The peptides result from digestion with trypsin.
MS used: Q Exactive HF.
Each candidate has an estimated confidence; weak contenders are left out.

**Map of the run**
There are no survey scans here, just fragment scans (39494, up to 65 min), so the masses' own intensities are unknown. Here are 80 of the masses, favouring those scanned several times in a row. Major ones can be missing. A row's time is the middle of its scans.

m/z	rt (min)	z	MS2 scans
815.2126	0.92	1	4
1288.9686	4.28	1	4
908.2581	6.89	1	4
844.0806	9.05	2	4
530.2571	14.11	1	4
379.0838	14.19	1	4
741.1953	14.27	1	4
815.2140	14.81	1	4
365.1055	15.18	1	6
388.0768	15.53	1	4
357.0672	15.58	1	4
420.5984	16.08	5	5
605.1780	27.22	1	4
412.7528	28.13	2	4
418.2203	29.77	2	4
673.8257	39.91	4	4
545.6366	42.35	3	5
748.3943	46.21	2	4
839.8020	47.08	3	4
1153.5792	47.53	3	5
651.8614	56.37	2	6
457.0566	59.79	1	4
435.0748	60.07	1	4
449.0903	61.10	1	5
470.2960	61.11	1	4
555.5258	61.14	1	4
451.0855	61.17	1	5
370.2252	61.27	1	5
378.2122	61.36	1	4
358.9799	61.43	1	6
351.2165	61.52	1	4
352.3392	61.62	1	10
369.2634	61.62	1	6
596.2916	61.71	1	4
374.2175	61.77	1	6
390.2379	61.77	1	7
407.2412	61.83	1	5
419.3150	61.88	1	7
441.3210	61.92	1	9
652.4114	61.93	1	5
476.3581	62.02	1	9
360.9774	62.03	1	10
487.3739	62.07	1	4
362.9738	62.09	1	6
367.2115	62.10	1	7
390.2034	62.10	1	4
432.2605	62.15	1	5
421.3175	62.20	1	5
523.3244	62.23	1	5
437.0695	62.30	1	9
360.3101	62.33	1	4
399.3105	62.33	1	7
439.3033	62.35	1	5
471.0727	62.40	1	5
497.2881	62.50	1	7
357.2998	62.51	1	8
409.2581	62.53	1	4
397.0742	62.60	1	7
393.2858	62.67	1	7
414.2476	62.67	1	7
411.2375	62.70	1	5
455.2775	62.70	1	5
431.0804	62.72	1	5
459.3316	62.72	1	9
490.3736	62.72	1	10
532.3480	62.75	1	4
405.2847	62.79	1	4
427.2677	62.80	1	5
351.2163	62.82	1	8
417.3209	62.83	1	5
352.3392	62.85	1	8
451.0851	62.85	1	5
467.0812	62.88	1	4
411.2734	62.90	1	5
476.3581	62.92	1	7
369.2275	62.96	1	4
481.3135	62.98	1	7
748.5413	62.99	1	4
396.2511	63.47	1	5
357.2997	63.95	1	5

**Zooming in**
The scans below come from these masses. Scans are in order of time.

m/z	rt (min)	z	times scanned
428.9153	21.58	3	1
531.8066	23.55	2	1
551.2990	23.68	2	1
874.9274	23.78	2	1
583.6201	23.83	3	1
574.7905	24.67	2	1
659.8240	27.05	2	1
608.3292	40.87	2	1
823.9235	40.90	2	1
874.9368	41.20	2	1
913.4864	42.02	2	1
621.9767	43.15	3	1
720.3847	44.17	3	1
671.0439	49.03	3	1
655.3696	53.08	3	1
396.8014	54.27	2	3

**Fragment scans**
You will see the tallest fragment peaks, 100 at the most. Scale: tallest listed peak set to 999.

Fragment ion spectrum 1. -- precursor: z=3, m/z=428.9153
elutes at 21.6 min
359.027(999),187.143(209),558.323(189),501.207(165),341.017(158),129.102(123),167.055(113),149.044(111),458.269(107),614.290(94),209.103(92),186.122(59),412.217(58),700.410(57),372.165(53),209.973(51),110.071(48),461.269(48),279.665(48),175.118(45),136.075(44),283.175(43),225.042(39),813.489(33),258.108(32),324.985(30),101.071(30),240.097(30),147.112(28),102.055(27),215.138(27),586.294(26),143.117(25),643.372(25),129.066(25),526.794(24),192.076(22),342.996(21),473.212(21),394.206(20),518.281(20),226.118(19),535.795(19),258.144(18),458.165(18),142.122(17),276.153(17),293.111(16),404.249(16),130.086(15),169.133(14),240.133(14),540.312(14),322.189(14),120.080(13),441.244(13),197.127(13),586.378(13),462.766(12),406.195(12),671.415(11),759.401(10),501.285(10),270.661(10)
Peptide: TLEQINKPSVR
Chance of being right: 50%
Runners-up: TIEQINKPSVR, probability 50%
Leucine and isoleucine cannot be told apart here.
Marked peaks (top candidate): imm. Q at 101.07, imm. E at 102.06, y1 at 175.12, a2 at 187.14, b2-H2O at 197.13, b2 at 215.14, y4-NH3 at 441.24, y4 at 458.27, b8++ at 462.77, y9-H2O++ at 526.79, y9++ at 535.80, y5 at 586.38, y6 at 700.41, y7 at 813.49
Likely interfering peptide: AHYEILPGKEK [z=3] - y1 at 147.11, b2 at 209.10, y2 at 276.15, b3 at 372.17, y3 at 404.25, y4 at 461.27, b4 at 501.21, y5 at 558.32, b5 at 614.29

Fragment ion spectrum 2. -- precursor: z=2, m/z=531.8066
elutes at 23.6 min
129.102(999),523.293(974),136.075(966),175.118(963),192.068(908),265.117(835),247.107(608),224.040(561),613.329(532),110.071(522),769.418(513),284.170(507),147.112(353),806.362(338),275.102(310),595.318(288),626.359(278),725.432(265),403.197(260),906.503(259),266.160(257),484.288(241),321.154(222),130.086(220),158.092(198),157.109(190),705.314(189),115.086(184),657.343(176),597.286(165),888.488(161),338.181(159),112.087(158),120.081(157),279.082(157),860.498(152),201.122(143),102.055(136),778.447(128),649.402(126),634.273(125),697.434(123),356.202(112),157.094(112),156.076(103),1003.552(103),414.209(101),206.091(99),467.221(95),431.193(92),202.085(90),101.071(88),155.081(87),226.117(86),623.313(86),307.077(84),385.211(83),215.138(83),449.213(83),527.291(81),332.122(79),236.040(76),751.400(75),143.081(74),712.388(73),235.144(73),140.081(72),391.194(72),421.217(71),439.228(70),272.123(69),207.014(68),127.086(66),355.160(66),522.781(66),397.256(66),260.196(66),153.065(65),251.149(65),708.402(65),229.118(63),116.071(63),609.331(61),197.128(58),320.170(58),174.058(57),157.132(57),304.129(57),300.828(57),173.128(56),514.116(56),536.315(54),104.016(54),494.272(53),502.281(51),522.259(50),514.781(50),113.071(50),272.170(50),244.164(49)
Peptide: RQELVVYR
Chance of being right: 99%
Runners-up: none
Marked peaks: imm. Q at 101.07, imm. E at 102.06, imm. R-NH3 at 112.09, imm. Y at 136.08, y1-H2O at 157.11, y1-NH3 at 158.09, y1 at 175.12, y2-H2O at 320.17, y2-NH3 at 321.15, y2 at 338.18, b3 at 414.21, prec-NH3++ at 523.29, b4 at 527.29, y4 at 536.32, b5-NH3 at 609.33, b5 at 626.36, y5 at 649.40, a6 at 697.43, b6-NH3 at 708.40, b6 at 725.43, y6 at 778.45, a7 at 860.50, b7 at 888.49, y7 at 906.50
Likely interfering peptide: EYGVESLHK [z=2] - y1 at 147.11, y2 at 284.17, y3 at 397.26, y4 at 484.29, y5 at 613.33, y7 at 769.42

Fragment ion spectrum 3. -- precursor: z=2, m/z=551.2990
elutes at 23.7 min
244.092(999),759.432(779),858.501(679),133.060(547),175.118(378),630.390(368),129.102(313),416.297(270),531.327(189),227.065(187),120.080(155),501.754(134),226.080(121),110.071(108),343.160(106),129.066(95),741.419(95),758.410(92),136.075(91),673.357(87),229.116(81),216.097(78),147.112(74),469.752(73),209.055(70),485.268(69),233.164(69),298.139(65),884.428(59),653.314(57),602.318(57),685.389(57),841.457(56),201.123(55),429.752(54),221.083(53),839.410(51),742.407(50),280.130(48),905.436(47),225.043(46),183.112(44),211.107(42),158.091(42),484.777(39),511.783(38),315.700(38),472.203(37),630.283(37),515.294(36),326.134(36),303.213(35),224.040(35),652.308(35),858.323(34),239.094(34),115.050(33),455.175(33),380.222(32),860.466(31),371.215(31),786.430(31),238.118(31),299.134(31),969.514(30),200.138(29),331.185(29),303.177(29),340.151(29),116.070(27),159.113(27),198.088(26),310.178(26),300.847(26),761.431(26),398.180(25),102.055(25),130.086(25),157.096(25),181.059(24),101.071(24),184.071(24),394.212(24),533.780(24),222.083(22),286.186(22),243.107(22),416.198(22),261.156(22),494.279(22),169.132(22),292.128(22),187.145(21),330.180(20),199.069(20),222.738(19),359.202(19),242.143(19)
Peptide: DQVEVDLKR
Chance of being right: 99%
Runners-up: none
Marked peaks: imm. Q at 101.07, imm. E at 102.06, y1-NH3 at 158.09, y1 at 175.12, int. VE-CO at 201.12, int. VE-H2O at 211.11, a2 at 216.10, b2-H2O at 226.08, b2-NH3 at 227.07, int. VE at 229.12, b2 at 244.09, y2-NH3 at 286.19, y2 at 303.21, y5++ at 315.70, b3-NH3 at 326.13, b3 at 343.16, y6-H2O++ at 371.22, y6++ at 380.22, y3 at 416.30, y7++ at 429.75, b4-NH3 at 455.18, b4 at 472.20, y8-H2O++ at 484.78, y8-NH3++ at 485.27, y4 at 531.33, y5 at 630.39, y6-H2O at 741.42, y6-NH3 at 742.41, y6 at 759.43, y7 at 858.50

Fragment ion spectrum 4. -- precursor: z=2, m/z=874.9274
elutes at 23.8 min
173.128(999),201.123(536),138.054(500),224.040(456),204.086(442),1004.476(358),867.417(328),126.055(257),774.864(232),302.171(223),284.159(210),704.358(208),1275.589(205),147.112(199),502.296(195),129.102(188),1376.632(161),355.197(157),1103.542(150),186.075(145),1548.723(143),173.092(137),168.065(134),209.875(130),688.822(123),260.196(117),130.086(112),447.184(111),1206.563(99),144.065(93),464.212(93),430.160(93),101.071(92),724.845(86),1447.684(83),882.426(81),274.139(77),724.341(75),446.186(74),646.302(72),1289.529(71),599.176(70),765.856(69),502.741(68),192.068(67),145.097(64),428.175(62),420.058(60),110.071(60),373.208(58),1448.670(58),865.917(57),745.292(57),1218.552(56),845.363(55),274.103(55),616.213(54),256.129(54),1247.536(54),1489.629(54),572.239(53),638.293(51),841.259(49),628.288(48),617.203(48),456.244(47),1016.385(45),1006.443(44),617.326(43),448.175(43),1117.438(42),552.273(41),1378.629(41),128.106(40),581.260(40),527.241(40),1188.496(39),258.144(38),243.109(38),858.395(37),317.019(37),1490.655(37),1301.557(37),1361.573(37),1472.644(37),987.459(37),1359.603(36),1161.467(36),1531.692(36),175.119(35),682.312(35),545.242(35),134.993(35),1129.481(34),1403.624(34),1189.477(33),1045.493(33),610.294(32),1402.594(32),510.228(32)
Peptide: TVTATGDVHYSDNQIK
Chance of being right: 99%
Runners-up: none
Marked peaks: imm. Q at 101.07, imm. H at 110.07, y1-H2O at 129.10, y1-NH3 at 130.09, int. TA-CO at 145.10, y1 at 147.11, int. TA at 173.09, a2 at 173.13, b2 at 201.12, int. NQ at 243.11, int. TAT-H2O at 256.13, y2 at 260.20, int. TGD at 274.10, int. TAT at 274.14, b3-H2O at 284.16, b3 at 302.17, b4-H2O at 355.20, b4 at 373.21, b5-H2O at 456.24, y4 at 502.30, y8++ at 502.74, y9++ at 552.27, y5 at 617.33, b7-H2O at 628.29, y11++ at 638.29, b7 at 646.30, y12++ at 688.82, y6 at 704.36, y13++ at 724.34, y13++ isotope at 724.85, y14-H2O++ at 765.86, y14++ at 774.86, prec-H2O++ at 865.92, y7 at 867.42, b9 at 882.43, y8-NH3 at 987.46, y8 at 1004.48, b10 at 1045.49, y9 at 1103.54, b12 at 1247.54, y11 at 1275.59, y12-NH3 at 1359.60, y12 at 1376.63, y13 at 1447.68, y14-NH3 at 1531.69, y14 at 1548.72

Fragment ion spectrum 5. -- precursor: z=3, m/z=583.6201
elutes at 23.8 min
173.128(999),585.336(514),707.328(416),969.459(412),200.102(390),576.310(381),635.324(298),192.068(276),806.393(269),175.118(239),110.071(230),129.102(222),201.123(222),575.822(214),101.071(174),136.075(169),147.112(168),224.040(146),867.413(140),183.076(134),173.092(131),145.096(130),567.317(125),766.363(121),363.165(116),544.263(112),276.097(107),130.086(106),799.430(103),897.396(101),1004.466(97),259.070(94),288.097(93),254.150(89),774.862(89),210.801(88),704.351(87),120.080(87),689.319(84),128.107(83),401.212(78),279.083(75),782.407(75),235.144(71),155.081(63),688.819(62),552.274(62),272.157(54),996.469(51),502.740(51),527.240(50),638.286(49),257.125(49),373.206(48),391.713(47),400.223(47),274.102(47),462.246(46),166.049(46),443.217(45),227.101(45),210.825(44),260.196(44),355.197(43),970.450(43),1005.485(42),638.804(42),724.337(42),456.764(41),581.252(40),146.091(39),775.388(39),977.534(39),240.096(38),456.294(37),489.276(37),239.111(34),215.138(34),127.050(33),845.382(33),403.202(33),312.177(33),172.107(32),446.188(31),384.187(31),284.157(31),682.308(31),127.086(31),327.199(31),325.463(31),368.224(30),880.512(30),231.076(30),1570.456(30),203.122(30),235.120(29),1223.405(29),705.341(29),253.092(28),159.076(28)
The same neutral mass as scan 4, at another charge and at about the same time. The peaks in common include that scan's y6, y7, y8, y8++, y9++, y12++, y13++ and y14++.
Peptide: TVTATGDVHYSDNQIK
Chance of being right: 99%
Runners-up: none
Marked peaks: imm. Q at 101.07, imm. H at 110.07, y1-H2O at 129.10, y1-NH3 at 130.09, imm. Y at 136.08, y1 at 147.11, a2 at 173.13, b2 at 201.12, int. VTA-H2O at 254.15, y2 at 260.20, int. VTA at 272.16, int. TGD at 274.10, b3-H2O at 284.16, b4-H2O at 355.20, b4 at 373.21, y8++ at 502.74, y9++ at 552.27, y12++ at 688.82, y12++ isotope at 689.32, y6 at 704.35, y13++ at 724.34, y14++ at 774.86, y7 at 867.41, y8 at 1004.47

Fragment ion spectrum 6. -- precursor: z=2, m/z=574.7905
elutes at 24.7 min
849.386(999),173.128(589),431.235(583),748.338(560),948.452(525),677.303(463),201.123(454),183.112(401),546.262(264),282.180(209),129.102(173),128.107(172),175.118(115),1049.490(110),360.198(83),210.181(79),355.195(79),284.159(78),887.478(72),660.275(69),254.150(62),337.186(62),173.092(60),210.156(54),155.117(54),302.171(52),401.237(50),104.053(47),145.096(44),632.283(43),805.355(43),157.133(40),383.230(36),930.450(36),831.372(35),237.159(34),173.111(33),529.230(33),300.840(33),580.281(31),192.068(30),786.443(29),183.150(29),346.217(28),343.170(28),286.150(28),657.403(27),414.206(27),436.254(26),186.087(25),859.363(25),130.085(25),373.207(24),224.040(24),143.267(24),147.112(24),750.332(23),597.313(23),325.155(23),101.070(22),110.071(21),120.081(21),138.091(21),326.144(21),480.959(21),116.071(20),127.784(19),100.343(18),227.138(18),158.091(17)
Peptide: VTVTAMDAGQR
Chance of being right: 99%
Runners-up: none
Marked peaks: imm. Q at 101.07, imm. M at 104.05, int. TA-CO at 145.10, y1-NH3 at 158.09, int. TA at 173.09, a2 at 173.13, y1 at 175.12, b2-H2O at 183.11, int. GQ at 186.09, b2 at 201.12, b3-H2O at 282.18, int. TVT-H2O at 284.16, y2-NH3 at 286.15, int. TVT at 302.17, y3-NH3 at 343.17, y3 at 360.20, int. TVTA at 373.21, b4-H2O at 383.23, b4 at 401.24, y4-NH3 at 414.21, y4 at 431.24, y5-NH3 at 529.23, y5 at 546.26, y6-NH3 at 660.28, y6 at 677.30, y7 at 748.34, y8-H2O at 831.37, y8 at 849.39, y9-H2O at 930.45, y9 at 948.45

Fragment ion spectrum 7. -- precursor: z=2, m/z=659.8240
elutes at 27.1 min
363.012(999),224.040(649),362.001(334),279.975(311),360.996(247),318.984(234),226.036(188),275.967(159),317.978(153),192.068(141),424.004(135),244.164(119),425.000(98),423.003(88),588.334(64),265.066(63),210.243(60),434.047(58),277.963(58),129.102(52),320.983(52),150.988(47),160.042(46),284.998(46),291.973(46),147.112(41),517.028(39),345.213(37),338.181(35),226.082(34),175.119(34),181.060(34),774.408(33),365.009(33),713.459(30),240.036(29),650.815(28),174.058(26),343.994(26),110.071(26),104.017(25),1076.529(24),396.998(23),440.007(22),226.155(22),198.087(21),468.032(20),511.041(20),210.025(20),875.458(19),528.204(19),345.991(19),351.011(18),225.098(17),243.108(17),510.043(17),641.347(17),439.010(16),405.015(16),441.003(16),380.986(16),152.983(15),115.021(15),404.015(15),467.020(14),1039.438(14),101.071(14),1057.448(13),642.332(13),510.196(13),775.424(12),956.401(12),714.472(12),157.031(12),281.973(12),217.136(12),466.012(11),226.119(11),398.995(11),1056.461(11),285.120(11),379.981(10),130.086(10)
Peptide: QNSNTWGSVTPK
Chance of being right: 90%
Runners-up: none
Marked peaks: a1 at 101.07, y1-H2O at 129.10, y1-NH3 at 130.09, y1 at 147.11, b2-H2O at 225.10, b2-NH3 at 226.08, y2-H2O at 226.16, b2 at 243.11, y2 at 244.16, y3 at 345.21, b5-NH3 at 528.20, y6 at 588.33, prec-H2O++ at 650.82, y7 at 774.41, y8 at 875.46, b10-H2O at 1057.45, y10 at 1076.53

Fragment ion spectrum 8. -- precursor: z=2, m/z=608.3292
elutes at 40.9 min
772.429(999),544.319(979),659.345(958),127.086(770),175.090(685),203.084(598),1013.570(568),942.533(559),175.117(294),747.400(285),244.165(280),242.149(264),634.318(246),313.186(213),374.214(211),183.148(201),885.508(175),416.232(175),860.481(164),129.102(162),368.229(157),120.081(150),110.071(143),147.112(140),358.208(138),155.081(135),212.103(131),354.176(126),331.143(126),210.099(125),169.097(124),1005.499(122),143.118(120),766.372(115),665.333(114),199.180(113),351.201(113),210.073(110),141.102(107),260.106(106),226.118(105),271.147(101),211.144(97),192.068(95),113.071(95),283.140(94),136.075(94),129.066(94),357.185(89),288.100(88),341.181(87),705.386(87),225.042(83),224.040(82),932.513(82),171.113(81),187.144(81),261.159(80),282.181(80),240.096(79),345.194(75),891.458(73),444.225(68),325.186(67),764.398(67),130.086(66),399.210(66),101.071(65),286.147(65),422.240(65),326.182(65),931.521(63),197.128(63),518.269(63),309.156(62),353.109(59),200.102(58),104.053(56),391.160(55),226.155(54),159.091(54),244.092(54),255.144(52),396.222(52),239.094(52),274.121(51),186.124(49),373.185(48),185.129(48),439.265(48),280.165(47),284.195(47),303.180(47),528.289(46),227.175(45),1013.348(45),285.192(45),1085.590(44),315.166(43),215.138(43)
Peptide: AMAGLIDGIAQR
Chance of being right: 99%
Runners-up: none
Marked peaks: imm. Q at 101.07, imm. M at 104.05, int. GL-CO at 143.12, int. GL at 171.11, a2 at 175.09, y1 at 175.12, int. IA at 185.13, int. LI-CO at 199.18, int. AQ at 200.10, b2 at 203.08, int. LI at 227.18, int. AGL at 242.15, int. MAG at 260.11, b3 at 274.12, int. GLI at 284.20, y2-NH3 at 286.15, y2 at 303.18, int. IAQ at 313.19, b4 at 331.14, y3-NH3 at 357.19, y3 at 374.21, a5 at 416.23, b5 at 444.23, y5 at 544.32, y6 at 659.35, y7 at 772.43, y8 at 885.51, y9 at 942.53, y10 at 1013.57
Likely interfering peptide: AGGPALLFENPK [z=2] - b2 at 129.07, y1 at 147.11, y2 at 244.17, b4 at 283.14, b5 at 354.18, y3 at 358.21, y5 at 634.32, y6 at 747.40, y7 at 860.48, y8 at 931.52, y10 at 1085.59

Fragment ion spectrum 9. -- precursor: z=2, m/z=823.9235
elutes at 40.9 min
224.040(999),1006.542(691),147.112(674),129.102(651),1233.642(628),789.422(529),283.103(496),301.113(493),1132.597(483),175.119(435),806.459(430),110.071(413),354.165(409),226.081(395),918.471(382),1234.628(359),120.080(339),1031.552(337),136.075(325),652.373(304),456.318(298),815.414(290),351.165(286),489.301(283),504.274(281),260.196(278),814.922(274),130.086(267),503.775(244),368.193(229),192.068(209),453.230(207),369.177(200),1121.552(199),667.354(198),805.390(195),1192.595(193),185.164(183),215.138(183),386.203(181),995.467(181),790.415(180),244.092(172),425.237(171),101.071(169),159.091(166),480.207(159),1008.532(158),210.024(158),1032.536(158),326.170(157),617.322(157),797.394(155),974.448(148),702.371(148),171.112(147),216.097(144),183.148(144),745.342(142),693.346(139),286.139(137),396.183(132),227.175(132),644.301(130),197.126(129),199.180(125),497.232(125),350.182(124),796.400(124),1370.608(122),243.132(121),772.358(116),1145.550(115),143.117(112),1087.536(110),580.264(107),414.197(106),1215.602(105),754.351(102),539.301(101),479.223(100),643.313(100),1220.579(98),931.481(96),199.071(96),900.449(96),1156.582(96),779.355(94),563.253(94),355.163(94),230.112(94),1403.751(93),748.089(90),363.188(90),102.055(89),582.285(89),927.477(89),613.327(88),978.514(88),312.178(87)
Peptide: ENGLTTLEHYTQIK
Chance of being right: 99%
Runners-up: none
Marked peaks: imm. Q at 101.07, a1 at 102.06, imm. H at 110.07, y1-H2O at 129.10, y1-NH3 at 130.09, imm. Y at 136.08, y1 at 147.11, a2 at 216.10, b2-H2O at 226.08, b2 at 244.09, y2 at 260.20, b3-H2O at 283.10, b3 at 301.11, a4 at 386.20, b4-H2O at 396.18, b4 at 414.20, y4 at 489.30, b5-H2O at 497.23, y10++ at 617.32, y12++ at 702.37, y6 at 789.42, prec-H2O++ at 814.92, prec-NH3++ at 815.41, y7-H2O at 900.45, y7 at 918.47, b9 at 995.47, y8 at 1031.55, y9 at 1132.60, y10 at 1233.64, b12-NH3 at 1370.61, y12 at 1403.75

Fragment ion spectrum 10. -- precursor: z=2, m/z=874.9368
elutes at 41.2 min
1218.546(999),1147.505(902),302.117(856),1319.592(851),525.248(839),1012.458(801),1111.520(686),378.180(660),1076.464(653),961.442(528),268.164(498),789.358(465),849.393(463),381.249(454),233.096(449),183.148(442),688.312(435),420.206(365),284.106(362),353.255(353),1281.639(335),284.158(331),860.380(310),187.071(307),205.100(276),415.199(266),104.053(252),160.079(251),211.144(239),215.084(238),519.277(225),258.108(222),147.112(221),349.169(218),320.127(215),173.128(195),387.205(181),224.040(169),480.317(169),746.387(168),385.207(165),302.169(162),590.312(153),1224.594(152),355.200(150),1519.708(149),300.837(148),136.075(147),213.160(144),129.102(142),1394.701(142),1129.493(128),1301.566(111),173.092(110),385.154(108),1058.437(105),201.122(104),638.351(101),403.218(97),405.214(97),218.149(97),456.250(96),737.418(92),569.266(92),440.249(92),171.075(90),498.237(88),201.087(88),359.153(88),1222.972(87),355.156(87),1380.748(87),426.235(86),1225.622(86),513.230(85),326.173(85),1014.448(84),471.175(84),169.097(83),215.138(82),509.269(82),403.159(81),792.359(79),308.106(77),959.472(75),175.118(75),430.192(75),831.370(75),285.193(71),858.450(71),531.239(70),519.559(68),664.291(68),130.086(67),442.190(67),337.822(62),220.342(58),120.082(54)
Peptide: GEAPLGIVYGSDAVASDK
Chance of being right: 99%
Runners-up: none
Marked peaks: y1-H2O at 129.10, y1-NH3 at 130.09, imm. Y at 136.08, y1 at 147.11, b2 at 187.07, b3 at 258.11, int. PLG at 268.16, y3 at 349.17, b4 at 355.16, int. PLGI at 381.25, y4 at 420.21, int. PLGIV at 480.32, y5 at 519.28, y6 at 590.31, b7 at 638.35, y7-NH3 at 688.31, b8 at 737.42, y15++ at 746.39, y8 at 792.36, y9-H2O at 831.37, y9 at 849.39, y10 at 1012.46, y11 at 1111.52, y12 at 1224.59, y13 at 1281.64, y14 at 1394.70

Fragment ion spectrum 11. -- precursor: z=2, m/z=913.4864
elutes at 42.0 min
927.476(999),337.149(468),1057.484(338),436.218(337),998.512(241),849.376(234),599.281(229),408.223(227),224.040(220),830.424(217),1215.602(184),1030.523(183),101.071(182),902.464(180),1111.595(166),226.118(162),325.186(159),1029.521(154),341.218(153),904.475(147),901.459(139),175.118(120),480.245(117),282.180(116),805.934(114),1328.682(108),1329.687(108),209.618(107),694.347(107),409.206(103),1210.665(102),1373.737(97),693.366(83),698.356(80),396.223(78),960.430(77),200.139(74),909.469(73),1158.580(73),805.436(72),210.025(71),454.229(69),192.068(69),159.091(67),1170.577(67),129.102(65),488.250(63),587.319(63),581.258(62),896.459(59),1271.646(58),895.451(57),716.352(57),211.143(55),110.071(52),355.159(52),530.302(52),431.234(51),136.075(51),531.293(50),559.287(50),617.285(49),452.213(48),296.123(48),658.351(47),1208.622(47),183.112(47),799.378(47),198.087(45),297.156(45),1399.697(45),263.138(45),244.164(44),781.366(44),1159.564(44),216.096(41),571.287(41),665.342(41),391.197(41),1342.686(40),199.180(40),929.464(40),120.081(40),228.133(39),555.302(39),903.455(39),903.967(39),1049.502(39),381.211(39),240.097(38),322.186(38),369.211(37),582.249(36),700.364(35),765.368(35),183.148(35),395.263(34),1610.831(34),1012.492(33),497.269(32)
Peptide: QSPLALWQAHYVQQR isolated at M+1
Chance of being right: 90%
Runners-up: none
Marked peaks: a1 at 101.07, imm. H at 110.07, imm. Y at 136.08, imm. W at 159.09, y1 at 175.12, b2-H2O at 198.09, b2 at 216.10, int. PLA at 282.18, b3-NH3 at 296.12, int. SPLA at 369.21, int. YVQ at 391.20, int. PLAL at 395.26, b4-H2O at 408.22, b4-NH3 at 409.21, y3 at 431.23, b5-NH3 at 480.25, b5 at 497.27, y4 at 530.30, y5 at 693.37, y11++ at 700.36, y13++ at 805.44, y13++ isotope at 805.93, y6 at 830.42, y7 at 901.46, y7 isotope at 902.46, prec-H2O++ at 903.97, prec-H2O++ isotope at 904.48, y8-NH3 at 1012.49, y8 at 1029.52, y8 isotope at 1030.52, y9 at 1215.60, y10 at 1328.68, y10 isotope at 1329.69

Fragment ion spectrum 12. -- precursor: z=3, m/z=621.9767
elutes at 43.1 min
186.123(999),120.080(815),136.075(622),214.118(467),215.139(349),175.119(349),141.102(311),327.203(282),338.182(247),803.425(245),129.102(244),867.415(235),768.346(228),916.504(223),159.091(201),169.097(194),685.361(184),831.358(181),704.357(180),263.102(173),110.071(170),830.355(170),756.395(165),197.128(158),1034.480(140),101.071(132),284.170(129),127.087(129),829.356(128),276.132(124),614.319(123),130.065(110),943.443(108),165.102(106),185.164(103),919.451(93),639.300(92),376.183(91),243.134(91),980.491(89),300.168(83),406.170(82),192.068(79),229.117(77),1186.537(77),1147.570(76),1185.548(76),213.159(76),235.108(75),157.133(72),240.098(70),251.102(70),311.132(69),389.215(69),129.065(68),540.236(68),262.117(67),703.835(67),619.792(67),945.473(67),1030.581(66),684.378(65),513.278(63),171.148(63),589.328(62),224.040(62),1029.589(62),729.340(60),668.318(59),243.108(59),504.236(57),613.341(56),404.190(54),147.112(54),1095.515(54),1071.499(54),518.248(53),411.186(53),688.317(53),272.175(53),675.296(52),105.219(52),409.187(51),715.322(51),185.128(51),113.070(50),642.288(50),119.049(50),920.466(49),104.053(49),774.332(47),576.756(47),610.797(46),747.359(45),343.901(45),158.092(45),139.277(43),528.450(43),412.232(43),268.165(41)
Peptide: EIFQQALDYAATTQHK
Chance of being right: 99%
Runners-up: none
Marked peaks: imm. Q at 101.07, imm. H at 110.07, imm. F at 120.08, y1-H2O at 129.10, imm. Y at 136.08, y1 at 147.11, a2 at 215.14, b2 at 243.13, y2 at 284.17, int. FQQ at 404.19, y3 at 412.23, y4 at 513.28, y5 at 614.32, y6 at 685.36, y13-NH3++ at 729.34, y7 at 756.40, y8 at 919.45, b8 at 945.47, y9 at 1034.48, y10 at 1147.57
Likely interfering peptide: NVLWYNQLGMHDVDR [z=3] - y1 at 175.12, b2 at 214.12, b3 at 327.20, y3 at 389.22, y4 at 504.24, y7 at 829.36

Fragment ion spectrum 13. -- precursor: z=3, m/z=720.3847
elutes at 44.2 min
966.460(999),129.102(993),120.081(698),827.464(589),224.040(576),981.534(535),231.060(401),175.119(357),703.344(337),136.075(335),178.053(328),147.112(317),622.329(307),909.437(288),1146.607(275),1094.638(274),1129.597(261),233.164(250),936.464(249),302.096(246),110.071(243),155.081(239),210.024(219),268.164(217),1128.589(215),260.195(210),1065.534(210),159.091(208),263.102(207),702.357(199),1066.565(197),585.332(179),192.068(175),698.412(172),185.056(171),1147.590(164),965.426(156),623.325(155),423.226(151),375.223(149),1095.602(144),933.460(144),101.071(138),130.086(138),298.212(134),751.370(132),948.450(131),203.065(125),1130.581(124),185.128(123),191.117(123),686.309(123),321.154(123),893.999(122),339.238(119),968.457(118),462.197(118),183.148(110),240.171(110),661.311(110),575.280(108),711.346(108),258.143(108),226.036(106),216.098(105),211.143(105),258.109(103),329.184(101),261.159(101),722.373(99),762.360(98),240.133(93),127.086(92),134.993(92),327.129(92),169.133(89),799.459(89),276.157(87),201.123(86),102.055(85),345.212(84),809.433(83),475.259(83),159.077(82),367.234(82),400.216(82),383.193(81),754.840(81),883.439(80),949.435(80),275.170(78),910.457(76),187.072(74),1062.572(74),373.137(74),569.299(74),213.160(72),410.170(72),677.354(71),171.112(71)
Peptide: IRVTDIEPGLVGGTEFSNVR
Chance of being right: 99%
Runners-up: none
Marked peaks: imm. E at 102.06, imm. F at 120.08, b2-NH3++ at 127.09, y1 at 175.12, int. GGT at 216.10, int. PGL at 268.16, int. PGLV at 367.23, y4 at 475.26, b5 at 585.33, y5 at 622.33, b6 at 698.41, y14-H2O++ at 722.37, y6 at 751.37, a7 at 799.46, b7 at 827.46, y8 at 909.44, y18-H2O++ at 936.46, y9-H2O at 948.45, y9-NH3 at 949.44, y9 at 966.46, b9 at 981.53, y10 at 1065.53

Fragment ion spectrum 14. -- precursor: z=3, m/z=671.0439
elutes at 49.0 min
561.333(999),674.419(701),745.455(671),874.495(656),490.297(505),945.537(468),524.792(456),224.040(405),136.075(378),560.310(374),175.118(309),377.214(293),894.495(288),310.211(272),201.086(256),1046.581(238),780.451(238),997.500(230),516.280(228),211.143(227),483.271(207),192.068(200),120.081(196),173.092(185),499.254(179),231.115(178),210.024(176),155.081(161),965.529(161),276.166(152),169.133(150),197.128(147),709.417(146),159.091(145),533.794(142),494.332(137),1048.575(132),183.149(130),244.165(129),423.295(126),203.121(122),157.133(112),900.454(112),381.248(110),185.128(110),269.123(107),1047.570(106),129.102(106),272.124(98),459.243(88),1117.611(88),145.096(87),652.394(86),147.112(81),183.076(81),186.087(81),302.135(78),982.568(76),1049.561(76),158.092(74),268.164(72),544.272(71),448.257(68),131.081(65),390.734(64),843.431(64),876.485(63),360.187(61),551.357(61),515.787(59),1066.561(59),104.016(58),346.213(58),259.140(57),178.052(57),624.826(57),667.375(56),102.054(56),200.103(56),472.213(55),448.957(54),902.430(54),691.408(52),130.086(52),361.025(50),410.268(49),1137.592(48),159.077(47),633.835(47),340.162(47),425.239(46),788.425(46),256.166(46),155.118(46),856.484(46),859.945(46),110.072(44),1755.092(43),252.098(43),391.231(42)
Peptide: IPVIAGTGANATAEAIALTTR
Chance of being right: 98%
Runners-up: none
Marked peaks: imm. E at 102.05, int. GT-CO at 131.08, int. AT-CO at 145.10, int. AT-H2O at 155.08, int. IA-CO at 157.13, y1-NH3 at 158.09, int. GT at 159.08, int. PV-CO at 169.13, int. AT at 173.09, y1 at 175.12, int. AE-H2O at 183.08, a2 at 183.15, int. IA at 185.13, int. AN at 186.09, int. PV at 197.13, int. AE at 201.09, b2 at 211.14, int. AIA at 256.17, y2-NH3 at 259.14, int. AEA at 272.12, y2 at 276.17, int. TAE at 302.14, b3 at 310.21, y3-NH3 at 360.19, y3 at 377.21, int. PVIA at 381.25, b4 at 423.30, y4 at 490.30, b5 at 494.33, b6 at 551.36, y5 at 561.33, b7 at 652.39, y6 at 674.42, b8-H2O at 691.41, b8 at 709.42, y7 at 745.46, b9 at 780.45, y8-H2O at 856.48, y8 at 874.50, b10-H2O at 876.49, b10 at 894.50, y9 at 945.54, b11 at 965.53, y10 at 1046.58, b12-H2O at 1048.58, b12-NH3 at 1049.56, y11 at 1117.61

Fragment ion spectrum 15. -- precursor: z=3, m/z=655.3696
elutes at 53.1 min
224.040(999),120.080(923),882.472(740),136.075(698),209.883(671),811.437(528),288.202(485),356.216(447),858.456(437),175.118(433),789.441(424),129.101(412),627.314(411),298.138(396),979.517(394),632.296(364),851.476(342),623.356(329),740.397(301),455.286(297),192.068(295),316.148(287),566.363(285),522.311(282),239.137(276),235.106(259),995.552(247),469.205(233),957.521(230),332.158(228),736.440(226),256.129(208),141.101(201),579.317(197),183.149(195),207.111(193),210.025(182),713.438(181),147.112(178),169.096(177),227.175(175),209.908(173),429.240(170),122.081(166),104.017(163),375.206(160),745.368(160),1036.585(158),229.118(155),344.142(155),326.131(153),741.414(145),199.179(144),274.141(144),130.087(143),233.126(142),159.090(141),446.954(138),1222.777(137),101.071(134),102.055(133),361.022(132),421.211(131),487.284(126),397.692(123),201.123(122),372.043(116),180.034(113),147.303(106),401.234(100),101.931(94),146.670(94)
Peptide: APYLIAVSAVQDITPHLR
Chance of being right: 99%
Runners-up: none
Marked peaks: imm. Q at 101.07, imm. Y at 136.08, a2 at 141.10, b2 at 169.10, y1 at 175.12, y2 at 288.20, b3 at 332.16, y4 at 522.31, y5 at 623.36, y6 at 736.44, y7 at 851.48, y8 at 979.52

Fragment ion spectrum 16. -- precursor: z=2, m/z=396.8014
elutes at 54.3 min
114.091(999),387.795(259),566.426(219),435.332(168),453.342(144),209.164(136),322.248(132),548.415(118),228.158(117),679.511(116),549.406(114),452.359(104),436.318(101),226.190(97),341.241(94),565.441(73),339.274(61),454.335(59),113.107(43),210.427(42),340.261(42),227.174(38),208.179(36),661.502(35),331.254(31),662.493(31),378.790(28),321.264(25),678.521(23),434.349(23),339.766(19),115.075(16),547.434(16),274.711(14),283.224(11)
Peptide: none found

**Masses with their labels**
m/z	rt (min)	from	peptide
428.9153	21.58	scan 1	TLEQINKPSVR (I or L uncertain)
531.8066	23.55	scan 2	RQELVVYR
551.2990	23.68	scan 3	DQVEVDLKR
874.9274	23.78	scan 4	TVTATGDVHYSDNQIK
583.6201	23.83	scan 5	TVTATGDVHYSDNQIK
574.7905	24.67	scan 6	VTVTAMDAGQR
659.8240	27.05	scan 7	QNSNTWGSVTPK
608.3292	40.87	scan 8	AMAGLIDGIAQR
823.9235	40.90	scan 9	ENGLTTLEHYTQIK
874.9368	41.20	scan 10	GEAPLGIVYGSDAVASDK
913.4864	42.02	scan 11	QSPLALWQAHYVQQR isolated at M+1
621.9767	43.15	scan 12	EIFQQALDYAATTQHK
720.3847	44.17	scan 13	IRVTDIEPGLVGGTEFSNVR
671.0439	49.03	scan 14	IPVIAGTGANATAEAIALTTR
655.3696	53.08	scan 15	APYLIAVSAVQDITPHLR
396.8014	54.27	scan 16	unknown